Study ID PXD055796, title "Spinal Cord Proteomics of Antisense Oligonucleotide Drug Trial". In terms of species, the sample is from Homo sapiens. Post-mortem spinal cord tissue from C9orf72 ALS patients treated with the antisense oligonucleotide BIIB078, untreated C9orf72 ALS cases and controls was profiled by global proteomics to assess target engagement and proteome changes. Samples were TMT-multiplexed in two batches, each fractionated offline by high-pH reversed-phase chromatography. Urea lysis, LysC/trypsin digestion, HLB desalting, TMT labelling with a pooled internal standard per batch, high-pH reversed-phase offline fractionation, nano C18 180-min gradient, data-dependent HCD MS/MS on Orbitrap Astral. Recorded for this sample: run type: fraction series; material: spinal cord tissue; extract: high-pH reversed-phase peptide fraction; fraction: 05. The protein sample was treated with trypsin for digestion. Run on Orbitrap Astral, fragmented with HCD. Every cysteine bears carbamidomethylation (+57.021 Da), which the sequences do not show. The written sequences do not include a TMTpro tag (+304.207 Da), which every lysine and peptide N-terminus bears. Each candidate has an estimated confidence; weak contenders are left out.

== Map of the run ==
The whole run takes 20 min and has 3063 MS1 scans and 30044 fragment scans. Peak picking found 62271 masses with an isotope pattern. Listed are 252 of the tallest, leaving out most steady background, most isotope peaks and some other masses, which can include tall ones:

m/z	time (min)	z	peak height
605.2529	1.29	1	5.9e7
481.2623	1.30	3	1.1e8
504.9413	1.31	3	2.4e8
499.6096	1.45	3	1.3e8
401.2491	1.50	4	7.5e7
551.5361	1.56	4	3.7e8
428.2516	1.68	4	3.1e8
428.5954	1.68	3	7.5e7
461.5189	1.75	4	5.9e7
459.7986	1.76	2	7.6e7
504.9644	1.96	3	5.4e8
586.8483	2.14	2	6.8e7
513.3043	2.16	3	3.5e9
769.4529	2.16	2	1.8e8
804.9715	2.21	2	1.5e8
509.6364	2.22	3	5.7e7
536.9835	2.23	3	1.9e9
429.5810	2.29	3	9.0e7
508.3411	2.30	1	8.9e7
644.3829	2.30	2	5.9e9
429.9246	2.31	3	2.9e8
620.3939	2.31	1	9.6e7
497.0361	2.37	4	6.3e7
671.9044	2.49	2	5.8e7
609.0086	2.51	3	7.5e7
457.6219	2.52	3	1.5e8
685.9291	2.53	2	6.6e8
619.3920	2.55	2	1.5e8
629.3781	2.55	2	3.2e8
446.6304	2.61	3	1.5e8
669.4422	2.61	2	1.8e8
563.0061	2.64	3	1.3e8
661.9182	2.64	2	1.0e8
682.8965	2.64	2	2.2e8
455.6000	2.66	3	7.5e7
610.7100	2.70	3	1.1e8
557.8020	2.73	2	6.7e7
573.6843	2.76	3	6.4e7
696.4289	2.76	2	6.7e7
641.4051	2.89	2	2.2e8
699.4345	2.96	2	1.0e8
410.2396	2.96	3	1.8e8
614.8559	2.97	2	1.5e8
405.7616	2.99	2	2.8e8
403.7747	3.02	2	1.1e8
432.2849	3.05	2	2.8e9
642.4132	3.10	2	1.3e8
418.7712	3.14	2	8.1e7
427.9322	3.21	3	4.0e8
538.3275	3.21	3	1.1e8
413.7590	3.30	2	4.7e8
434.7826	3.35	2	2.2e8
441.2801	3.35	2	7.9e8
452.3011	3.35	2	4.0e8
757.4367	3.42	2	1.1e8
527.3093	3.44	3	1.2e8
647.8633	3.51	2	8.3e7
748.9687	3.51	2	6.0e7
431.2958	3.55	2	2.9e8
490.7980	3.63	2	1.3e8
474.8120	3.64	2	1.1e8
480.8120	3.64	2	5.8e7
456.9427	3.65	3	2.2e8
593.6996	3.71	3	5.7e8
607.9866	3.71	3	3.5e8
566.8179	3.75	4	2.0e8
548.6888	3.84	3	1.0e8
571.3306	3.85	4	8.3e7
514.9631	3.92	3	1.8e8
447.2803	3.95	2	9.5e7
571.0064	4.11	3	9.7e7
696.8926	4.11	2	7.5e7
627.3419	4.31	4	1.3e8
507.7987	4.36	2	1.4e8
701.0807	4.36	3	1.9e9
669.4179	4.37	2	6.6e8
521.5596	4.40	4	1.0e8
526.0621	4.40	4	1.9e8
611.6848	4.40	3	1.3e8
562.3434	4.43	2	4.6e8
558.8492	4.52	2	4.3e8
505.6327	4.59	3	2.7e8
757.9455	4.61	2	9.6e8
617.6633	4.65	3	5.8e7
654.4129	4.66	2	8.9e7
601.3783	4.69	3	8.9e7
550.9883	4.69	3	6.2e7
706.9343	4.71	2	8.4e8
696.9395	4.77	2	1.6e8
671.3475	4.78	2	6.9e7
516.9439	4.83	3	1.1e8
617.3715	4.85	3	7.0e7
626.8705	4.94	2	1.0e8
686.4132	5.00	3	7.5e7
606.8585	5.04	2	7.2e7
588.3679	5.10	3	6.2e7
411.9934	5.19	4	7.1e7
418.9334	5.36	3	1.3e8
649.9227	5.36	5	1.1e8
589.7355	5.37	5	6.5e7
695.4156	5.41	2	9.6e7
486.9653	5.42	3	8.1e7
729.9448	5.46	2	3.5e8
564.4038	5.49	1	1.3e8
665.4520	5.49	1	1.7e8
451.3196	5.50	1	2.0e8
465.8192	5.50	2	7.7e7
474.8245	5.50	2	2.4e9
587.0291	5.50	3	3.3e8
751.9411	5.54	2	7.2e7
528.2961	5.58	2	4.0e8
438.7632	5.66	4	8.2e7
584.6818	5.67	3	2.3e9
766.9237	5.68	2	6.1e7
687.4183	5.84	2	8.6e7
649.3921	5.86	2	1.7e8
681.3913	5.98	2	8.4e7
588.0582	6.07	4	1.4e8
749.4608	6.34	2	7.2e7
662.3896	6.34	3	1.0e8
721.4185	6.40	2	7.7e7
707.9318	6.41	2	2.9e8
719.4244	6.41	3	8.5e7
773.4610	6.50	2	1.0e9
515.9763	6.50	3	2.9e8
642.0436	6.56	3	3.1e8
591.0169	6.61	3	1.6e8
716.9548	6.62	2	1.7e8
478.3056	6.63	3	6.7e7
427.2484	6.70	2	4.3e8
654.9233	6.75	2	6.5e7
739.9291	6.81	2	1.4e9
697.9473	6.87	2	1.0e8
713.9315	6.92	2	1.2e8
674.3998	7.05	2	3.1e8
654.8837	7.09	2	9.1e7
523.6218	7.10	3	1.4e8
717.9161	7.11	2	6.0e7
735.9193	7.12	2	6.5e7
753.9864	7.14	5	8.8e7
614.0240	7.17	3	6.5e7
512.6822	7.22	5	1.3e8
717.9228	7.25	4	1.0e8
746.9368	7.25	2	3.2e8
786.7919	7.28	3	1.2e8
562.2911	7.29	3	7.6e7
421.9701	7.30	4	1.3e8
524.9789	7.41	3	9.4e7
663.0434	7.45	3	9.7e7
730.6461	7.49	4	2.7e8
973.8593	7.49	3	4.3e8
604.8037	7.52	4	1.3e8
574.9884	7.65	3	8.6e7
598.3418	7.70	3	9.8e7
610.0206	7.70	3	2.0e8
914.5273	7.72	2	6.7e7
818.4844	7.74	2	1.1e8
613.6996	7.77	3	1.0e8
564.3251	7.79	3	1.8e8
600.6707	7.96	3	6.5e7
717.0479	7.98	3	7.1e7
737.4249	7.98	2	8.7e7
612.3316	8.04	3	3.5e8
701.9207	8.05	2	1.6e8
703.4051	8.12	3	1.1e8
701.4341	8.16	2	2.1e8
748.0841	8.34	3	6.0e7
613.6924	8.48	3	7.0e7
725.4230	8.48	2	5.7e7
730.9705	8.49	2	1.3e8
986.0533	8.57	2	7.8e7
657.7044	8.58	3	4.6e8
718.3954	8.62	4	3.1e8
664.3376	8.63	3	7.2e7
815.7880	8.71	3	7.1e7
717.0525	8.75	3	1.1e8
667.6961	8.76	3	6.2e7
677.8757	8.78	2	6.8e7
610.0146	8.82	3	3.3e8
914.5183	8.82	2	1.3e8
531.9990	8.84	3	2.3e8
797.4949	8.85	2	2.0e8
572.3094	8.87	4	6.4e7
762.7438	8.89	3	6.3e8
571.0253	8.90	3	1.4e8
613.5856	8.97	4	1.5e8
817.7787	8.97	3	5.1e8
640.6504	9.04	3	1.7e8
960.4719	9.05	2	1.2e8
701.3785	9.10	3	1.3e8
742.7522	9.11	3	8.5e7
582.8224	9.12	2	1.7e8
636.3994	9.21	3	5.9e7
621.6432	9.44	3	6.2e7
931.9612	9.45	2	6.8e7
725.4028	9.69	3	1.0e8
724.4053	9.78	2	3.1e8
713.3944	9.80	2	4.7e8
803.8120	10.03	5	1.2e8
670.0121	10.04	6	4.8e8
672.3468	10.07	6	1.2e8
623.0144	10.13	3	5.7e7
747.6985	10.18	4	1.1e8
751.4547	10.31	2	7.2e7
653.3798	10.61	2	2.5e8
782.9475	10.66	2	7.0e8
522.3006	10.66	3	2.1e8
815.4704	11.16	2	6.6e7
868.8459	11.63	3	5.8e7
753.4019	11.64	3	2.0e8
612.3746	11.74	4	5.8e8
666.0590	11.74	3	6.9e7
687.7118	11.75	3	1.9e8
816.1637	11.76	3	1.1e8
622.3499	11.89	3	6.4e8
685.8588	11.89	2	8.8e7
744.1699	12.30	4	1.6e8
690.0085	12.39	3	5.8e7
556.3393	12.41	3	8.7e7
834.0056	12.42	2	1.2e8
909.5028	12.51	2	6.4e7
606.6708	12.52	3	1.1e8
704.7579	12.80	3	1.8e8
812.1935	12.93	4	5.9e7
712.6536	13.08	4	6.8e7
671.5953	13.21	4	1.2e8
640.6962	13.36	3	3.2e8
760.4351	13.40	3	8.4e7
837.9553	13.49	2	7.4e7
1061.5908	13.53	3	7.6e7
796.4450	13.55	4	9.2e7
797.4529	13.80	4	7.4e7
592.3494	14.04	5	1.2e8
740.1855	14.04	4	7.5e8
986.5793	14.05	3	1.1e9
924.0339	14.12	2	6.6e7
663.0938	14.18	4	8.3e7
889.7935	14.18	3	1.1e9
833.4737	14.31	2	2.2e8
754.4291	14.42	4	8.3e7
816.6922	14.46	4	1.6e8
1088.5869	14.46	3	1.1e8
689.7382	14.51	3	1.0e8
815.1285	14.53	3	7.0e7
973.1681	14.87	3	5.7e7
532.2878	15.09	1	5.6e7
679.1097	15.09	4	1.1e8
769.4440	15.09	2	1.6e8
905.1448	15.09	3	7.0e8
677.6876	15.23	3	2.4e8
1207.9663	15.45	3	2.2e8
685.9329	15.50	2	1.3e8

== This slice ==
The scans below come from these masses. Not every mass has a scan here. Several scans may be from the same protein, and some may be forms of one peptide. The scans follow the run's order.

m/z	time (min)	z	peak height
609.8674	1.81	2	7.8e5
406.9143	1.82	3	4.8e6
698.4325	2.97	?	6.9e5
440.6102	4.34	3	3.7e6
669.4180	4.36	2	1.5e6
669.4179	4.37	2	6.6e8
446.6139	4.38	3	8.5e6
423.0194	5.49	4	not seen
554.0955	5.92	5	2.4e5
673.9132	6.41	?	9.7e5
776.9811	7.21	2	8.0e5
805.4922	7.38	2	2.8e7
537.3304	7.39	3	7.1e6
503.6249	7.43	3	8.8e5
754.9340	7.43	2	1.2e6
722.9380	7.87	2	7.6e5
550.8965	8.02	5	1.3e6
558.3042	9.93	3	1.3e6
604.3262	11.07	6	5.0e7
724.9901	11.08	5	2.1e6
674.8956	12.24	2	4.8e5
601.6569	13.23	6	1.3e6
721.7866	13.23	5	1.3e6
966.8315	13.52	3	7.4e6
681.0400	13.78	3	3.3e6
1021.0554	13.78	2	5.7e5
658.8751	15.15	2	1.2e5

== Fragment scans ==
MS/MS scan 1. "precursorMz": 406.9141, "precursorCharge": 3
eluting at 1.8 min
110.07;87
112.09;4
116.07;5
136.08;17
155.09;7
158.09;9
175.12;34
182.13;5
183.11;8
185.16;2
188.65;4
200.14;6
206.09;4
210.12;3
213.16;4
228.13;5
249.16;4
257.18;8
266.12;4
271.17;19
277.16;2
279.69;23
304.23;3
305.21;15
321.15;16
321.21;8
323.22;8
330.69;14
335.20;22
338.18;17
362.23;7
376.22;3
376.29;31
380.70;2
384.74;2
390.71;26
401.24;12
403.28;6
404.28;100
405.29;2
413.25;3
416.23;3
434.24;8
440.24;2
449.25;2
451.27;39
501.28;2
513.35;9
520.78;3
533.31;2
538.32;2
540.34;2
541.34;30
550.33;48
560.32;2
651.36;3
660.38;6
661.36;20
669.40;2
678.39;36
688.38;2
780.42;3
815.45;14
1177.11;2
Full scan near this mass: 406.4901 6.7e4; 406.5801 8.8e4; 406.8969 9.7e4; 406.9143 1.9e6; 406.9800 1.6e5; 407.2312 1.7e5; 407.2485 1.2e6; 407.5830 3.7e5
Ions assigned: b1 at 404.28, immonium H at 110.07, y4 at 550.33, y3 at 451.27, y5 at 678.39, y1 at 175.12, a1 at 376.29, b2 at 541.34, b3++ at 335.20, y5-NH3 at 661.36, b2++ at 271.17, y2 at 338.18, immonium Y at 136.08, y2-NH3 at 321.15, intact tag at 305.21, y6 at 815.45, parent-NH3+++ at 401.24, a2 at 513.35, y1-NH3 at 158.09, y3-NH3 at 434.24, QV-CO internal at 200.14, QV internal at 228.13, VL internal at 213.16, LY-CO internal at 249.16, HQ internal at 266.12, immonium R-NH3 at 112.09, b4-NH3++ at 376.22, b4++ at 384.74, VL-CO internal at 185.16, LY internal at 277.16, y4-NH3 at 533.31, b3 at 669.40
Leading candidate: VHQVLYR - secure, 99%

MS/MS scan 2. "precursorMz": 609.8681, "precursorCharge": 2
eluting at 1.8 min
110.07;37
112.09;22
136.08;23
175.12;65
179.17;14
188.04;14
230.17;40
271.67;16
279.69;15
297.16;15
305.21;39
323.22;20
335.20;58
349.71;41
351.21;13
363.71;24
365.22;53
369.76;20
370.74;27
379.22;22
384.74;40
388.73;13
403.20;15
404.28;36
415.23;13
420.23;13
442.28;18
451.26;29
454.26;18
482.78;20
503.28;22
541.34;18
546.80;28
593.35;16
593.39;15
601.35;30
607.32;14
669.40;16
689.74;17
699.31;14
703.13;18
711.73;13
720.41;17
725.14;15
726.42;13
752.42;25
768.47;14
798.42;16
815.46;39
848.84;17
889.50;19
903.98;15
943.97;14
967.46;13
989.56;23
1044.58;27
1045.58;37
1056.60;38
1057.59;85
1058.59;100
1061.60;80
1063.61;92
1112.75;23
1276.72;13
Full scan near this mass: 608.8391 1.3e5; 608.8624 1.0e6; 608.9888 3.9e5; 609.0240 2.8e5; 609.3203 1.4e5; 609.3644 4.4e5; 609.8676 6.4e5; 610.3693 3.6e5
The same neutral mass as scan 1, in a different charge state and at about the same time. Recurring here: scan 1's b1, b2, b3, b4++, y1, y3 and y6.
Ions assigned: y1 at 175.12, b4++ at 384.74, intact tag at 305.21, y6 at 815.46, immonium H at 110.07, b1 at 404.28, parent-NH3++ at 601.35, y3 at 451.26, immonium Y at 136.08, immonium R-NH3 at 112.09, b2 at 541.34, b3 at 669.40, y6-NH3 at 798.42, b4 at 768.47
Leading candidate: VHQVLYR - probable, 90%

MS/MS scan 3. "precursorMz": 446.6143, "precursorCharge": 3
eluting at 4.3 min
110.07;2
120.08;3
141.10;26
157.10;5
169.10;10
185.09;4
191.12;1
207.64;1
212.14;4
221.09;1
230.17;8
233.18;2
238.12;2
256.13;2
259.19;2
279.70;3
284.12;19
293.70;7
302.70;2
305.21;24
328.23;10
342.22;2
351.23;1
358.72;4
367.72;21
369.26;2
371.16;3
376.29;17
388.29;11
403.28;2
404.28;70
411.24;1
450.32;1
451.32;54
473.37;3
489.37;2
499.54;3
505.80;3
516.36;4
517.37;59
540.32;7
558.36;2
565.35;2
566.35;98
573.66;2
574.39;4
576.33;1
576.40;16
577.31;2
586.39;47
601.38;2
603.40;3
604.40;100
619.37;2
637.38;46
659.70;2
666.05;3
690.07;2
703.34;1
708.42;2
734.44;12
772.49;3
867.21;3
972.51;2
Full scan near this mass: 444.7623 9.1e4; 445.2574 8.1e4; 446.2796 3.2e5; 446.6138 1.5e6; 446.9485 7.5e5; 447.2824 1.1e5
Ions assigned: b3 at 604.40, y2 at 566.35, b1 at 404.28, b2 at 517.37, y1 at 451.32, b3-H2O at 586.39, y3 at 637.38, PA-CO internal at 141.10, intact tag at 305.21, y4++ at 367.72, PAD internal at 284.12, a1 at 376.29, a3 at 576.40, y4 at 734.44, PA internal at 169.10, SP-CO internal at 157.10, SP internal at 185.09, y4-H2O++ at 358.72, b5 at 772.49, SPAD internal at 371.16, SPA internal at 256.13, SPA-H2O internal at 238.12, y3-H2O at 619.37, a2 at 489.37, y5++ at 411.24
Leading candidate: VLSPADK - secure, 99%

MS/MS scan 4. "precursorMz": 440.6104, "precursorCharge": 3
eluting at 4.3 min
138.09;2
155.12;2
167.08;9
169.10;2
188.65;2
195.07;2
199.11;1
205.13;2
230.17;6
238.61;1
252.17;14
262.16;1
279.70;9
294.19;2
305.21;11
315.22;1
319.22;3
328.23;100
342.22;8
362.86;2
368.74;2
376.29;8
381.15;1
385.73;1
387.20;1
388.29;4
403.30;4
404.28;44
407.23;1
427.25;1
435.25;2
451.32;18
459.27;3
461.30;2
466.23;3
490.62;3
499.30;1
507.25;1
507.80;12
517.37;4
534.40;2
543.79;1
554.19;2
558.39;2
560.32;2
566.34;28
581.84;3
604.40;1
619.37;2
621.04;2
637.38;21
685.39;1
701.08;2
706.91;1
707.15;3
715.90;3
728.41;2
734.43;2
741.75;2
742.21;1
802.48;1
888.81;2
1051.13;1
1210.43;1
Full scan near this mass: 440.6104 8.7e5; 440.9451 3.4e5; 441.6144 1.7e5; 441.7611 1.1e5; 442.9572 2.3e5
Relative to scan 3, this peptide measures about 18.01 Da lighter. The peaks in common include scan 3's b1, b2, y1, y2, y3 and y4.
Ions assigned: b1 at 404.28, y2 at 566.34, y3 at 637.38, y1 at 451.32, intact tag at 305.21, a1 at 376.29, b2 at 517.37, y3-H2O at 619.37, y4 at 734.43, a3 at 558.39
Leading candidate: VLS(-h2o)PADK - probable, 90%

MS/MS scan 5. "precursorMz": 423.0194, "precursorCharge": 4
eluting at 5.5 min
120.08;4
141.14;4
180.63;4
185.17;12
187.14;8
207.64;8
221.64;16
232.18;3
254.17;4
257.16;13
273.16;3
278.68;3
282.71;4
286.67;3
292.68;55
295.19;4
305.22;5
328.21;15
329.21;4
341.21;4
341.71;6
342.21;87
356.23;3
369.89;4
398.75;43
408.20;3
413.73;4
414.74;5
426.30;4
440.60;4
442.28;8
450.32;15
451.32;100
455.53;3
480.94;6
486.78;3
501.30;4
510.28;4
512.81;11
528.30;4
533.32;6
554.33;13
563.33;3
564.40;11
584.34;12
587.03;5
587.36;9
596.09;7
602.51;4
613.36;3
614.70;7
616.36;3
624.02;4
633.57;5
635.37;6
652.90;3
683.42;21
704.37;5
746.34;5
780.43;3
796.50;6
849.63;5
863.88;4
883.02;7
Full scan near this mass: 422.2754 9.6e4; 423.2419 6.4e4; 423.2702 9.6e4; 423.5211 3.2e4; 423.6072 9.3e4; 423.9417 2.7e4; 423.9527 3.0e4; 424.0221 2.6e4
Ions assigned: y1 at 451.32, b4++ at 342.21, b3++ at 292.68, b5++ at 398.75, b4 at 683.42, b1++ at 221.64, b8-H2O++ at 554.33, b2++ at 257.16, b3 at 584.34, b7++ at 512.81, y2 at 564.40, b1 at 442.28, b5 at 796.50, y2++ at 282.71, b8++ at 563.33
Leading candidate: HAAVLVETIK - secure, 99%

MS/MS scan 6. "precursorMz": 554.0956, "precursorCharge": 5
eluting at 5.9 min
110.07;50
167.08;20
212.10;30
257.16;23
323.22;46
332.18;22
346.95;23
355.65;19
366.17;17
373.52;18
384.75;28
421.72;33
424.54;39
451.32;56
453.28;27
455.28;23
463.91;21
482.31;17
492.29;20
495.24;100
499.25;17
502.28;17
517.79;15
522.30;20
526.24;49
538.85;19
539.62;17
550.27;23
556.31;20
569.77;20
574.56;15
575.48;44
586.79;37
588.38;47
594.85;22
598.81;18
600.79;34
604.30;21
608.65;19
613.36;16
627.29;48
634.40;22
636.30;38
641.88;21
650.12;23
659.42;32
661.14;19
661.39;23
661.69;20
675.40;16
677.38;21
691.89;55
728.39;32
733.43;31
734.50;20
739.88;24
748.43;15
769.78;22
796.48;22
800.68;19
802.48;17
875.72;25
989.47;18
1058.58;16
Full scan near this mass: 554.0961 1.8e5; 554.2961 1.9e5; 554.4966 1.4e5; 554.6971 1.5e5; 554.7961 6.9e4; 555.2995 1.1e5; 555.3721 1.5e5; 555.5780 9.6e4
Ions assigned: b6++ at 495.24, y1 at 451.32, y10++ at 691.89, immonium H at 110.07, b9-H2O++ at 627.29, y2 at 588.38, b9++ at 636.30, b8++ at 600.79, b5++ at 421.72, y3 at 659.42, b2++ at 257.16, y5++ at 455.28, y4 at 796.48, y7++ at 556.31, b6 at 989.47, DLH internal at 366.17, y11++ at 748.43
Leading candidate: AHVDDM(ox)PNALSALSDLHAHK - secure, 99%

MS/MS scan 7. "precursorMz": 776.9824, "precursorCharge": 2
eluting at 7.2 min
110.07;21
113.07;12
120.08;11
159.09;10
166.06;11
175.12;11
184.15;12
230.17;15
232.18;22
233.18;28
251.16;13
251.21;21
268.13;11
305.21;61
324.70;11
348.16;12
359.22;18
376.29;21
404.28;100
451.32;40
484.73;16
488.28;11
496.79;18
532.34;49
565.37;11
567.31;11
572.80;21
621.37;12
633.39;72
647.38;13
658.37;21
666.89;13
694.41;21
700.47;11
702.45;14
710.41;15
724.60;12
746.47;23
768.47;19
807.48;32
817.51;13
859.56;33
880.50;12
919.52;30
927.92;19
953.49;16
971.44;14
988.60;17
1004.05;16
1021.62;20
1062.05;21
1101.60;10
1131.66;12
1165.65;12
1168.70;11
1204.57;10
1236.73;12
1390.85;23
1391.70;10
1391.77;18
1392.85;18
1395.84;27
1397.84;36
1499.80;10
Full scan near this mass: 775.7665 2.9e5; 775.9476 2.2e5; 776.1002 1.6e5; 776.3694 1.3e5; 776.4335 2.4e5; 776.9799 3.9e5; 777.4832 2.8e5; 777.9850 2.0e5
Ions assigned: b1 at 404.28, b3 at 633.39, intact tag at 305.21, b2 at 532.34, y1 at 451.32, b5 at 859.56, y4 at 807.48, b4 at 746.47, y3 at 694.41, a1 at 376.29, y6 at 1021.62, parent-NH3++ at 768.47, b6 at 988.60, y7-H2O at 1131.66, y2 at 565.37
Leading candidate: VQTLIENK - secure, 99%

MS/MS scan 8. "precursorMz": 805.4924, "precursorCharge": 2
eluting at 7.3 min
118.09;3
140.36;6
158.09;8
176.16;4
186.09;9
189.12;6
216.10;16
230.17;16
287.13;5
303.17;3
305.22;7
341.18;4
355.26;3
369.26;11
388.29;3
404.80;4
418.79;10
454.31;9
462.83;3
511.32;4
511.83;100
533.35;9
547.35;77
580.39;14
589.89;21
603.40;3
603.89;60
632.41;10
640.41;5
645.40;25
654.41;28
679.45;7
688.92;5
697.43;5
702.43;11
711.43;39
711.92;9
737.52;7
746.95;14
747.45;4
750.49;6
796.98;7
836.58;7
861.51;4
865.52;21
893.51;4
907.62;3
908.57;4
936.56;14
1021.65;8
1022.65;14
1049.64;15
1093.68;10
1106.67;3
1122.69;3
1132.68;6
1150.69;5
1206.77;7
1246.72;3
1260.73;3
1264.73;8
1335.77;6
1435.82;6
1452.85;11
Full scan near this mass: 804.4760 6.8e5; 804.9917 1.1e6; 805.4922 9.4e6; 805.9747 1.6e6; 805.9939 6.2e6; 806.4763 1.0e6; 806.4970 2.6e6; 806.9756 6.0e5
Ions assigned: b5++ at 547.35, b6++ at 603.89, b8++ at 711.43, b7++ at 654.41, b7-H2O++ at 645.40, TN internal at 216.10, b4 at 1022.65, b9++ at 746.95, b8-H2O++ at 702.43, b5 at 1093.68, NA internal at 186.09, NA-CO internal at 158.09, parent-NH3++ at 796.98, b1 at 737.52, intact tag at 305.22, b6 at 1206.77, b2 at 836.58, y2 at 189.12, TNA internal at 287.13, b3 at 907.62, y3 at 303.17, y1 at 118.09
Leading candidate: KVADALTNAV - secure, 99%

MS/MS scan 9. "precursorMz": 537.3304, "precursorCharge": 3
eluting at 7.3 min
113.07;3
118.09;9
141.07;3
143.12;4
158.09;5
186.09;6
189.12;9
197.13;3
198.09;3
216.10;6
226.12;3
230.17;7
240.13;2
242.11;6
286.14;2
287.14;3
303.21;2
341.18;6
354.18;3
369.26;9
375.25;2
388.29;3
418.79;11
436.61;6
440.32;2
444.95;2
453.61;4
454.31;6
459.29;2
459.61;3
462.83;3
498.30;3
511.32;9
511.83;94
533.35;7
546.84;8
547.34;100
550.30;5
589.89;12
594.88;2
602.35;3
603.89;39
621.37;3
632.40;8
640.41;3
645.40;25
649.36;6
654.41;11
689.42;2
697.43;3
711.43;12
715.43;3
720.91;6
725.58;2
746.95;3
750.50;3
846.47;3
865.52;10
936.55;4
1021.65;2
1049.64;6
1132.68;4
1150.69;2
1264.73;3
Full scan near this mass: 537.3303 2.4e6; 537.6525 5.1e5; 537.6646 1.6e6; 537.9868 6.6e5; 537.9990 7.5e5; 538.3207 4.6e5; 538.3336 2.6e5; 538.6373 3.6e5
Same neutral mass as scan 8, in a different charge state and at about the same time. Recurring here: that scan's b5++, b6++, b7++, b8++, b9++, y1 and y2.
Ions assigned: b5++ at 547.34, b4++ at 511.83, b6++ at 603.89, b7-H2O++ at 645.40, b8++ at 711.43, b7++ at 654.41, b2++ at 418.79, y2 at 189.12, b1++ at 369.26, y1 at 118.09, TN internal at 216.10, b3++ at 454.31, NA internal at 186.09, NA-CO internal at 158.09, b9++ at 746.95, TN-H2O internal at 198.09, TNA internal at 287.14, b6-H2O++ at 594.88, y3-NH3 at 286.14
Leading candidate: KVADALTNAV - secure, 99%

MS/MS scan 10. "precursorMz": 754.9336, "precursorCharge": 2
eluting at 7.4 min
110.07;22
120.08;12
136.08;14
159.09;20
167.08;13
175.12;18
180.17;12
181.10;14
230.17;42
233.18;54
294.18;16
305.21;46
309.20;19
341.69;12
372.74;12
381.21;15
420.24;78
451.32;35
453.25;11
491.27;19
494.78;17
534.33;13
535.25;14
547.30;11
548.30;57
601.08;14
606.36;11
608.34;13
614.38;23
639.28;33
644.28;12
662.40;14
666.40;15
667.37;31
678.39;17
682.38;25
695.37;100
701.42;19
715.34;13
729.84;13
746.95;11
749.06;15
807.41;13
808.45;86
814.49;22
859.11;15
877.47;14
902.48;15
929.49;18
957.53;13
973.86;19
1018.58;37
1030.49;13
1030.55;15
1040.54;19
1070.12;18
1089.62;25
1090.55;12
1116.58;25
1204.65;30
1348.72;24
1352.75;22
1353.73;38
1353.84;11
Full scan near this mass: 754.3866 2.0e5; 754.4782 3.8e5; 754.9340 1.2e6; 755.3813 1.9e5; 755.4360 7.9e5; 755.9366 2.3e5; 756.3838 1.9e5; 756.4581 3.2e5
Ions assigned: b4 at 695.37, b5 at 808.45, b1 at 420.24, b3 at 548.30, intact tag at 305.21, y6 at 1018.58, y1 at 451.32, a4 at 667.37, y7 at 1089.62, y2 at 614.38, y4 at 814.49, b2 at 491.27, b7-H2O at 1040.54, y3 at 701.42, immonium Y at 136.08, b6-H2O at 877.47, immonium F at 120.08
Leading candidate: DAGFLSYK - secure, 99%

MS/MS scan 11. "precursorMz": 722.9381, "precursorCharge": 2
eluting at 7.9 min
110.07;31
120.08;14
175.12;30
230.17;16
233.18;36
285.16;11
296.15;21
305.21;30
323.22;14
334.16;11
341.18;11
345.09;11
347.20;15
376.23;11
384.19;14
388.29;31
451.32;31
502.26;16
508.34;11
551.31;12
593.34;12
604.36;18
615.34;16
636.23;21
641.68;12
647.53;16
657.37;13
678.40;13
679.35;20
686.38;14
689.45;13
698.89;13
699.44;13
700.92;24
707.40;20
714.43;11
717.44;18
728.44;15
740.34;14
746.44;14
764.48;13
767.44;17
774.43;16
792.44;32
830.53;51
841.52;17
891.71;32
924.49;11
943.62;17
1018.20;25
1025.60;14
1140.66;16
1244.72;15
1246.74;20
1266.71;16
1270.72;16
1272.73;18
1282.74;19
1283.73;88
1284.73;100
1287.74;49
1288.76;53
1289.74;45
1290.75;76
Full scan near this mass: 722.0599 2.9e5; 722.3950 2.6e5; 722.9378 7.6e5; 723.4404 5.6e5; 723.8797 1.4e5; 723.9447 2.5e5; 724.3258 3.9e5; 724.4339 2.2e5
Ions assigned: b5 at 830.53, intact tag at 305.21, y1 at 175.12, b3 at 604.36, b4 at 717.44, y7 at 841.52, b6 at 943.62, y5 at 615.34, y4 at 502.26, y6 at 728.44, y3-NH3 at 384.19, y9-H2O at 1025.60, a4 at 689.45, b4-H2O at 699.44, parent-NH3++ at 714.43
Leading candidate: PTTILLTPER - secure, 99%

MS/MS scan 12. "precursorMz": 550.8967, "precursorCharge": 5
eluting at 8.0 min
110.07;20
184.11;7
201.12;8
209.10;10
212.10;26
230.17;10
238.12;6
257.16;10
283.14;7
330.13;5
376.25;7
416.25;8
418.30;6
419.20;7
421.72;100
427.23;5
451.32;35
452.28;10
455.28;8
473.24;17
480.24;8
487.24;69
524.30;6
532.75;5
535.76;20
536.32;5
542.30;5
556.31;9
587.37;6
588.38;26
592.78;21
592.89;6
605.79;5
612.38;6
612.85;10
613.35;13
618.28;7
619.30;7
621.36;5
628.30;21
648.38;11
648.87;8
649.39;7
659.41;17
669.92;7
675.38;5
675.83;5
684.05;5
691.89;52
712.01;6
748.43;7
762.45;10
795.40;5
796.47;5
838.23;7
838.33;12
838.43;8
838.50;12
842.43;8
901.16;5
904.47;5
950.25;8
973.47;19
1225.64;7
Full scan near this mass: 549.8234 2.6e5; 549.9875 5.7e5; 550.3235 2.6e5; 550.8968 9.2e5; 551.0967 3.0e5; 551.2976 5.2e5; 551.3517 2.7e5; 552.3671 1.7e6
Compared with scan 6, this peptide measures about 15.99 Da lighter. Shared peaks include scan 6's y1, y2, y3, y4, y5++, y7++, y10++ and y11++. Shifted by that mass, divided by the ion's charge: that scan's b6 to 973.47, b6++ to 487.24, b8++ to 592.78, b9++ to 628.30.
Ions assigned: b5++ at 421.72, b6++ at 487.24, y10++ at 691.89, y1 at 451.32, y2 at 588.38, PN internal at 212.10, b9++ at 628.30, b8++ at 592.78, b7++ at 535.76, immonium H at 110.07, b6 at 973.47, y3 at 659.41, y8++ iso1 at 613.35, y9++ at 648.38, b2++ at 257.16, HA internal at 209.10, y8++ at 612.85, y7++ at 556.31, b5 at 842.43, y5++ at 455.28, LS internal at 201.12, PN-CO internal at 184.11, y11++ at 748.43, b9-H2O++ at 619.30, PNA internal at 283.14, b1 at 376.25, b3 at 612.38, VDD internal at 330.13, y4 at 796.47
Leading candidate: AHVDDMPNALSALSDLHAHK - secure, 99%

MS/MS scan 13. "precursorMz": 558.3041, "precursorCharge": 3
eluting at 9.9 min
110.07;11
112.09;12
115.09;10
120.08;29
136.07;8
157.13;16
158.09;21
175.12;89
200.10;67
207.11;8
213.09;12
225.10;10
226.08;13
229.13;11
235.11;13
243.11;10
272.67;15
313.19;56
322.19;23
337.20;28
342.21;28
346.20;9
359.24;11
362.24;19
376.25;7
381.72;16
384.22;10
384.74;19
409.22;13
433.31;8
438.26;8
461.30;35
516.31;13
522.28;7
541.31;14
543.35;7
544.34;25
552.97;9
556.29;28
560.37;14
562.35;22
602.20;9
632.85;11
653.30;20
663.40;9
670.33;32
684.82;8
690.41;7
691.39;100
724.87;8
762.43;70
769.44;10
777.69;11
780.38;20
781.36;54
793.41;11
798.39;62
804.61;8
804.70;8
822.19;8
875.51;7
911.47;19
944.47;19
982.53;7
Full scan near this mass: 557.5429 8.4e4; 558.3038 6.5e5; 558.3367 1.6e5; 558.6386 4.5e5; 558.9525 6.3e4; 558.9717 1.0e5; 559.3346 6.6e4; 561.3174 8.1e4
Ions assigned: b4 at 691.39, y1 at 175.12, b5 at 762.43, y6 at 798.39, AIQ internal at 313.19, y6-NH3 at 781.36, b2 at 461.30, y5 at 670.33, immonium F at 120.08, y4 at 556.29, b3-H2O at 544.34, y2 at 322.19, b3 at 562.35, y1-NH3 at 158.09, y6-H2O at 780.38, y5-NH3 at 653.30, b1 at 362.24, y7 at 911.47, y3 at 409.22, FS internal at 235.11, immonium R-NH3 at 112.09, QN internal at 243.11, a4 at 663.40, a2 at 433.31, FS-CO internal at 207.11, y8 at 982.53, b6 at 875.51
Leading candidate: GVTEAIQNFSFR - secure, 99%

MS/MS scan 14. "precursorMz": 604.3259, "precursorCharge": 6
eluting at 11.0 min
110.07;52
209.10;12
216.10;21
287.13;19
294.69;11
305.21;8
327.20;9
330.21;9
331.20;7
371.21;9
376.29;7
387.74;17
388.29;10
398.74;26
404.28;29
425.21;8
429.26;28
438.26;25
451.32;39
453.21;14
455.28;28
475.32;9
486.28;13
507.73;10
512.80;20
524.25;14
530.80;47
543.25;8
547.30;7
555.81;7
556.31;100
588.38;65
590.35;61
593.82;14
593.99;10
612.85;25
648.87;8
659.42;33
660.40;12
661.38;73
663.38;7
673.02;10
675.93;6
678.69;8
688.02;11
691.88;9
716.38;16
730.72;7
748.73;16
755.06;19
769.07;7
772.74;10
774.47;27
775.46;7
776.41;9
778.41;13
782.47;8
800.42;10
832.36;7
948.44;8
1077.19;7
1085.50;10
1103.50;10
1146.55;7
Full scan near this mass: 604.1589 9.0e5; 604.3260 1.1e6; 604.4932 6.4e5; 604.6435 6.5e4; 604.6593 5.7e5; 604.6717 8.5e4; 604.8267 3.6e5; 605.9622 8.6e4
Against scan 6, this peptide measures about 854.47 Da heavier. The peaks in common include scan 6's y1, y2, y3, y5++, y7++ and y10++.
Ions assigned: y7++ at 556.31, b4 at 661.38, y2 at 588.38, b3 at 590.35, immonium H at 110.07, y1 at 451.32, y3 at 659.42, b1 at 404.28, y5++ at 455.28, b5 at 774.47, y4++ at 398.74, y8++ at 612.85, TN internal at 216.10, y6++ at 512.80, TNA internal at 287.13, SDLH internal at 453.21, AH internal at 209.10, y2++ at 294.69, y7+++ at 371.21, y3++ at 330.21, y10++ at 691.88, b2 at 475.32, intact tag at 305.21, a1 at 376.29, y7-H2O++ at 547.30
Leading candidate: VADALTNAVAHVDDM(ox)PNALSALSDLHAHK - probable, 90%

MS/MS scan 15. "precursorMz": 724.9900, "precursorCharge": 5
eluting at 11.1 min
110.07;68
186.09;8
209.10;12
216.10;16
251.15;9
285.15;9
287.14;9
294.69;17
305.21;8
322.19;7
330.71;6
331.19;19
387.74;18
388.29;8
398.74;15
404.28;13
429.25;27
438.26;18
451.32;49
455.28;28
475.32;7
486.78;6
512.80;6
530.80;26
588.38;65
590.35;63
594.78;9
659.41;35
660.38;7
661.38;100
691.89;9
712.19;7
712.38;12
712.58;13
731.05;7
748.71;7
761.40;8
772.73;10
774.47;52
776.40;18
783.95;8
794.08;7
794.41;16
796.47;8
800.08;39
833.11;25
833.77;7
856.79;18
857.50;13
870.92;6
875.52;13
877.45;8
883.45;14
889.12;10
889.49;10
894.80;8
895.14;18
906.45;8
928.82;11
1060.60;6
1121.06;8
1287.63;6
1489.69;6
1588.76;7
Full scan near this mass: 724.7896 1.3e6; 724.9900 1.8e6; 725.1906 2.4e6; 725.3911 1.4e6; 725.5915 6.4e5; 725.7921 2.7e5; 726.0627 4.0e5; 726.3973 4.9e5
The same neutral mass as scan 14, at another charge and at about the same time. Recurring here: scan 14's y1, y2, y2++, y3, y4++, y5++, y6++ and y10++.
Ions assigned: b4 at 661.38, immonium H at 110.07, y2 at 588.38, b3 at 590.35, b5 at 774.47, y1 at 451.32, y3 at 659.41, y5++ at 455.28, y2++ at 294.69, TN internal at 216.10, y4++ at 398.74, parent-CH4SO^5 iso2 at 712.58, b1 at 404.28, b6-H2O at 857.50, b6 at 875.52, parent-CH4SO^5 iso1 at 712.38, AH internal at 209.10, y14++ at 889.49, y10++ at 691.89, LH internal at 251.15, TNA internal at 287.14, NAV internal at 285.15, intact tag at 305.21, y4 at 796.47, NA internal at 186.09, y12++ at 783.95, parent-CH4SO^5 at 712.19, LHA internal at 322.19, b2 at 475.32, y6++ at 512.80, b8 at 1060.60
Leading candidate: VADALTNAVAHVDDM(ox)PNALSALSDLHAHK - probable, 90%

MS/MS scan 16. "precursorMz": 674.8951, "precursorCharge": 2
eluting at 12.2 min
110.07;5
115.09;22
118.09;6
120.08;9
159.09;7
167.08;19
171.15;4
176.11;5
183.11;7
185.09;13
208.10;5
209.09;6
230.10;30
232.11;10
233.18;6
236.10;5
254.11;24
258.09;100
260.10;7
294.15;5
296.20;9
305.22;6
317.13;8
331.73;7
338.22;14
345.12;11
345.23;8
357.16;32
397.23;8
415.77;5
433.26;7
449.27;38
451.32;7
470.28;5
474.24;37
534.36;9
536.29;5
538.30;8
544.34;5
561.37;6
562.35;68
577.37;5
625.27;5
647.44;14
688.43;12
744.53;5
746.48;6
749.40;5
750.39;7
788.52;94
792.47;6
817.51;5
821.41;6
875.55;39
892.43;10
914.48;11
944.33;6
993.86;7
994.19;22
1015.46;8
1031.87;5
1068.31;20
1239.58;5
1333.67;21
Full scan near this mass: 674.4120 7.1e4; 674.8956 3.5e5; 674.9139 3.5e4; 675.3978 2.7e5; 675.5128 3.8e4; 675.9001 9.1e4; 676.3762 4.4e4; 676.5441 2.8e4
Ions assigned: b5 at 788.52, b3 at 562.35, b6 at 875.55, b2 at 449.27, y4 at 474.24, PCV internal at 357.16, SPC internal at 345.12, a3 at 534.36, y1 at 118.09, b3-H2O at 544.34
Leading candidate: GSIIISPCVV - secure, 98%

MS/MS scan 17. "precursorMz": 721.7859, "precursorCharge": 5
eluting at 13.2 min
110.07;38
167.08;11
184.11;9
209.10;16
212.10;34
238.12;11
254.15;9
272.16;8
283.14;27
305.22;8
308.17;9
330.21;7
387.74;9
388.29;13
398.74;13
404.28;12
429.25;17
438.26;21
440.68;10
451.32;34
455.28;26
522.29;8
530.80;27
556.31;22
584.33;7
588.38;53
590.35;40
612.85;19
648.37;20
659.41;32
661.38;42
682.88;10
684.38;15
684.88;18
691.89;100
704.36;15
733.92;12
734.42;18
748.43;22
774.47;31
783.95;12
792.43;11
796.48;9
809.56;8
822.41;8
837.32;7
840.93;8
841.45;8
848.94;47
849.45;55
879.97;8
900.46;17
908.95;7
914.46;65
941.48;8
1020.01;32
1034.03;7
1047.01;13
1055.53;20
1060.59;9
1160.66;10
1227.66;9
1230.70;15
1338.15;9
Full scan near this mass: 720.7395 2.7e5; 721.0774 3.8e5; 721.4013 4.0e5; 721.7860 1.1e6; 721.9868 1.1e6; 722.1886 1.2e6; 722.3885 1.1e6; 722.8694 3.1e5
Against scan 14, this peptide measures about 16.02 Da lighter. Shared peaks include that scan's y2, y3, y3++, y4++, y5++, y7++, y8++ and y10++.
Ions assigned: y10++ at 691.89, b15++ at 914.46, b14++ iso1 at 849.45, y2 at 588.38, b14++ at 848.94, b4 at 661.38, b3 at 590.35, immonium H at 110.07, y1 at 451.32, PN internal at 212.10, b17++ at 1020.01, y3 at 659.41, b5 at 774.47, PNA internal at 283.14, y5++ at 455.28, y11++ at 748.43, y7++ at 556.31, b18++ at 1055.53, y9++ at 648.37, y8++ at 612.85, b12++ iso1 at 734.42, b11++ iso1 at 684.88, AH internal at 209.10, b11++ at 684.38, b10 at 1230.70, b18-NH3++ at 1047.01, y4++ at 398.74, b1 at 404.28, y12++ at 783.95, b12++ at 733.92, y10-H2O++ at 682.88, PN-CO internal at 184.11, y4 at 796.48, VAH internal at 308.17, b8 at 1060.59, ALS-H2O internal at 254.15, intact tag at 305.22, ALS internal at 272.16, y3++ at 330.21
Leading candidate: VADALTNAVAHVDDMPNALSALSDLHAHK - secure, 99%

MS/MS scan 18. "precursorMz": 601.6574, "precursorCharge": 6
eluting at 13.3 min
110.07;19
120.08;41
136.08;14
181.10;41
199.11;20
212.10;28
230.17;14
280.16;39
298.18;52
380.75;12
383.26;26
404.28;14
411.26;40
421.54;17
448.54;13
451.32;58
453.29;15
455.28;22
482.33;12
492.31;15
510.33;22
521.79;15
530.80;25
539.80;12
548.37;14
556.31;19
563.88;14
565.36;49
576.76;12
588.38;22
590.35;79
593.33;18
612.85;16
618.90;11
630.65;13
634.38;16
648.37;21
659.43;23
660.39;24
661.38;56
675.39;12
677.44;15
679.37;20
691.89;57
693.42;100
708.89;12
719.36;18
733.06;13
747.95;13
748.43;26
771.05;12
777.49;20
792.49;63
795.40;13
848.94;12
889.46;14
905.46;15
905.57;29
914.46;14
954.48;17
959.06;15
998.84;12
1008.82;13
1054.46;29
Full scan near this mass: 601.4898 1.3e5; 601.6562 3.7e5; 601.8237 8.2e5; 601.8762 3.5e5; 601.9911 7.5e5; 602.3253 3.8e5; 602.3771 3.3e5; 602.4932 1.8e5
The same neutral mass as scan 17, at another charge and at about the same time. The peaks in common include scan 17's y1, y2, y5++, y7++, y8++, y9++, y10++ and y11++.
Ions assigned: b3 at 590.35, y1 at 451.32, y10++ at 691.89, b4 at 661.38, y11++ at 748.43, y2 at 588.38, y5++ at 455.28, y9++ at 648.37, immonium H at 110.07, y7++ at 556.31, y14+++ at 593.33, b16-NH3++ at 954.48, y8++ at 612.85, b15-H2O++ at 905.46, b15++ at 914.46, b1 at 404.28, b14++ at 848.94
Leading candidate: VADALTNAVAHVDDMPNALSALSDLHAHK - probable, 90%

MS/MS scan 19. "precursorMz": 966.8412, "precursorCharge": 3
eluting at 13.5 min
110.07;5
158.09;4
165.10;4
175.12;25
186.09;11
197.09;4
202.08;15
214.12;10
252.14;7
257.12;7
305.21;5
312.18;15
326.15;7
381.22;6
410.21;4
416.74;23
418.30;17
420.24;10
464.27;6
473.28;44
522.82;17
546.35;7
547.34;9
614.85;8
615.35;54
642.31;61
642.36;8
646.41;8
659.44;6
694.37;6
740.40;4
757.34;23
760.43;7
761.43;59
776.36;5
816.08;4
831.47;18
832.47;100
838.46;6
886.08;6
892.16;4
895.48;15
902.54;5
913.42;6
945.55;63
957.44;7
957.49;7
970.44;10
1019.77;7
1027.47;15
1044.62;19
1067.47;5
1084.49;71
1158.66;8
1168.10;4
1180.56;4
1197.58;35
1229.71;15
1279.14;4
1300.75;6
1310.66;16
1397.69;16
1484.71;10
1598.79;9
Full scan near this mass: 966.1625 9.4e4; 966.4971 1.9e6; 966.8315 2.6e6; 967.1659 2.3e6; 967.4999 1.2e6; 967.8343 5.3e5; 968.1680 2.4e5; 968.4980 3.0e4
Ions assigned: b5 at 832.47, y11 at 1084.49, b6 at 945.55, y5 at 642.31, b4 at 761.43, y12 at 1197.58, y1 at 175.12, y6 at 757.34, b7 at 1044.62, b1 at 418.30, y14 at 1397.69, y13 at 1310.66, b9 at 1229.71, NS internal at 202.08, y2 at 312.18, y10 at 1027.47, NA internal at 186.09, y9 at 970.44, VN internal at 214.12, y15 at 1484.71, b2 at 547.34, b8 at 1158.66, b3 at 646.41, NAA internal at 257.12, b10 at 1300.75, y8 at 913.42, intact tag at 305.21, y11-NH3 at 1067.47, immonium H at 110.07, y1-NH3 at 158.09, y12-NH3 at 1180.56
Leading candidate: LEVDAIVNAANSSLLGGGGVDGCIHR - secure, 99%

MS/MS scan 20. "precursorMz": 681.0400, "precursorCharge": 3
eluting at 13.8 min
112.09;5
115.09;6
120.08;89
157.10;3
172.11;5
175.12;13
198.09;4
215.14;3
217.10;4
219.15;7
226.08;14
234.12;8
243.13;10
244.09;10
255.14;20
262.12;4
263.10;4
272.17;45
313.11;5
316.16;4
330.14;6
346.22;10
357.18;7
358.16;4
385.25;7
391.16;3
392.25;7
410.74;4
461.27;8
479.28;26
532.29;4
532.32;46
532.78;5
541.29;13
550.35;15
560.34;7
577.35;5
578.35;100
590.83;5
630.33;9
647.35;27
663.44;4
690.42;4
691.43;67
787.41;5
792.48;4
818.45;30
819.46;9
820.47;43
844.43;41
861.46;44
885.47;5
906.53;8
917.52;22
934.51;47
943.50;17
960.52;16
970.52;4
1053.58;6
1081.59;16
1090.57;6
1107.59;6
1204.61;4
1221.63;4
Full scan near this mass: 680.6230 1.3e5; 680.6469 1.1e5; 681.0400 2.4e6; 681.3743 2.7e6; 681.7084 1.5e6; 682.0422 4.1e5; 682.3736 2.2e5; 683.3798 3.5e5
Ions assigned: b3 at 578.35, immonium F at 120.08, b4 at 691.43, b6 at 934.51, y4 at 532.32, y2 at 272.17, y7 at 861.46, b5 at 820.47, y7-NH3 at 844.43, y5 at 647.35, b2 at 479.28, y2-NH3 at 255.14, y8-NH3 at 943.50, b7 at 1081.59, y8 at 960.52, a3 at 550.35, EN-H2O internal at 226.08, y1 at 175.12, LE internal at 243.13, EN internal at 244.09, y5-NH3 at 630.33, NF-CO internal at 234.12, b2-H2O at 461.27, b3-H2O at 560.34, y3 at 385.25, LEN internal at 357.18, b1 at 392.25, GR(cit)D internal at 330.14, a7 at 1053.58, y9 at 1107.59, y9-NH3 at 1090.57, y6-NH3 at 787.41, b13++ at 885.47, immonium R-NH3 at 112.09, a5 at 792.48, a4 at 663.44, NF internal at 262.12, y10-NH3 at 1204.61, y10 at 1221.63, DF internal at 263.10, ENF internal at 391.16, VG internal at 157.10, LE-CO internal at 215.14
Leading candidate: SSVLENFVGR(cit)DFLPR - probable, 90%

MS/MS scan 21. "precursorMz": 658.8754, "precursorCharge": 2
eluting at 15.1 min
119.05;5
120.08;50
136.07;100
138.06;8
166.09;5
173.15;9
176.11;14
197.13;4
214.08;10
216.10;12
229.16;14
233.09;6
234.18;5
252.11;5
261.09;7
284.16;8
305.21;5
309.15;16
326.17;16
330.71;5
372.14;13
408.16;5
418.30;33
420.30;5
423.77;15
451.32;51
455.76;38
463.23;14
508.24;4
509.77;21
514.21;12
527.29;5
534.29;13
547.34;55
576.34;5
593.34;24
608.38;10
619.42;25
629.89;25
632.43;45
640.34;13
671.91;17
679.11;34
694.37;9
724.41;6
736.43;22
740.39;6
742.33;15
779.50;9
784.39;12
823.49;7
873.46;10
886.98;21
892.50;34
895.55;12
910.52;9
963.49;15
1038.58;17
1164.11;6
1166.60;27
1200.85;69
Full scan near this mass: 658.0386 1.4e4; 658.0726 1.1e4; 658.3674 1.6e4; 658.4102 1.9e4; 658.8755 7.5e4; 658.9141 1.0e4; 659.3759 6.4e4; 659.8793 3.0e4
Ions assigned: immonium Y at 136.07, b2 at 547.34, immonium F at 120.08, a3 at 632.43, b5-H2O at 892.50, b1 at 418.30, b6 at 1038.58, b5 at 910.52, b4 at 823.49, y1 at 166.09, intact tag at 305.21
Leading candidate: LELYSQLF - secure, 99%

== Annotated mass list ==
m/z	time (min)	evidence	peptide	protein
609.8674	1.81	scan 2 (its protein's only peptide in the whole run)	VHQVLYR	TST (rests on one peptide)
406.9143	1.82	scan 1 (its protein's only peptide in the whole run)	VHQVLYR	TST (rests on one peptide)
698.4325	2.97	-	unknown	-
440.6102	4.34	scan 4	VLS(-h2o)PADK	HBA1 (or a close relative)
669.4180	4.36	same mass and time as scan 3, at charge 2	VLSPADK	HBA1 (or a close relative)
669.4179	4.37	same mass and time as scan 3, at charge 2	VLSPADK	HBA1 (or a close relative)
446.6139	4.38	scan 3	VLSPADK	HBA1 (or a close relative)
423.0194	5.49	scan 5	HAAVLVETIK	CLASP2
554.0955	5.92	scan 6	AHVDDM(ox)PNALSALSDLHAHK	HBA1 (or a close relative)
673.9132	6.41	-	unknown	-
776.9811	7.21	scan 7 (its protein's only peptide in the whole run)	VQTLIENK	SGSM1 (rests on one peptide)
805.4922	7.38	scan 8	KVADALTNAV	HBA1 (or a close relative)
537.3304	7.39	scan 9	KVADALTNAV	HBA1 (or a close relative)
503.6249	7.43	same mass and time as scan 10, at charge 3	DAGFLSYK	CNTNAP2
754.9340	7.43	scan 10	DAGFLSYK	CNTNAP2
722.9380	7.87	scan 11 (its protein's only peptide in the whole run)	PTTILLTPER	HSPA12A (rests on one peptide)
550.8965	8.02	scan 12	AHVDDMPNALSALSDLHAHK	HBA1 (or a close relative)
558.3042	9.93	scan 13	GVTEAIQNFSFR	CLASP2
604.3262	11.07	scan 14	VADALTNAVAHVDDM(ox)PNALSALSDLHAHK	HBA1 (or a close relative)
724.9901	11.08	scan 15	VADALTNAVAHVDDM(ox)PNALSALSDLHAHK	HBA1 (or a close relative)
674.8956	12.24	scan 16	GSIIISPCVV	DNAJA3
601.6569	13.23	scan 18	VADALTNAVAHVDDMPNALSALSDLHAHK	HBA1 (or a close relative)
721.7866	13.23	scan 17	VADALTNAVAHVDDMPNALSALSDLHAHK	HBA1 (or a close relative)
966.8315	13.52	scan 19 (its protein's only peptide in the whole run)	LEVDAIVNAANSSLLGGGGVDGCIHR	MACROD1 (rests on one peptide)
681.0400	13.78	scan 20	SSVLENFVGR(cit)DFLPR	DNM1 (or a close relative)
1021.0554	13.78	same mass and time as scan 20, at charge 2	SSVLENFVGR(cit)DFLPR	DNM1 (or a close relative)
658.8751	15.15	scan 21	LELYSQLF	CNTNAP2

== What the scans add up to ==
- Scans 3, 4, 6, 8, 9, 12, 14, 15, 17 and 18: 4 peptides of Hemoglobin subunit alpha (HBA1, P69905). These scans cover residues 2-8 and 62-91 of its 142 residues.
- Scans 5 and 13: 2 peptides of CLIP-associating protein 2 (CLASP2, O75122). These scans cover residues 251-260 and 943-954 of its 1294 residues.
- Scans 10 and 21: 2 peptides of Contactin-associated protein-like 2 (CNTNAP2, Q9UHC6). These scans cover residues 755-762 and 916-923 of its 1331 residues.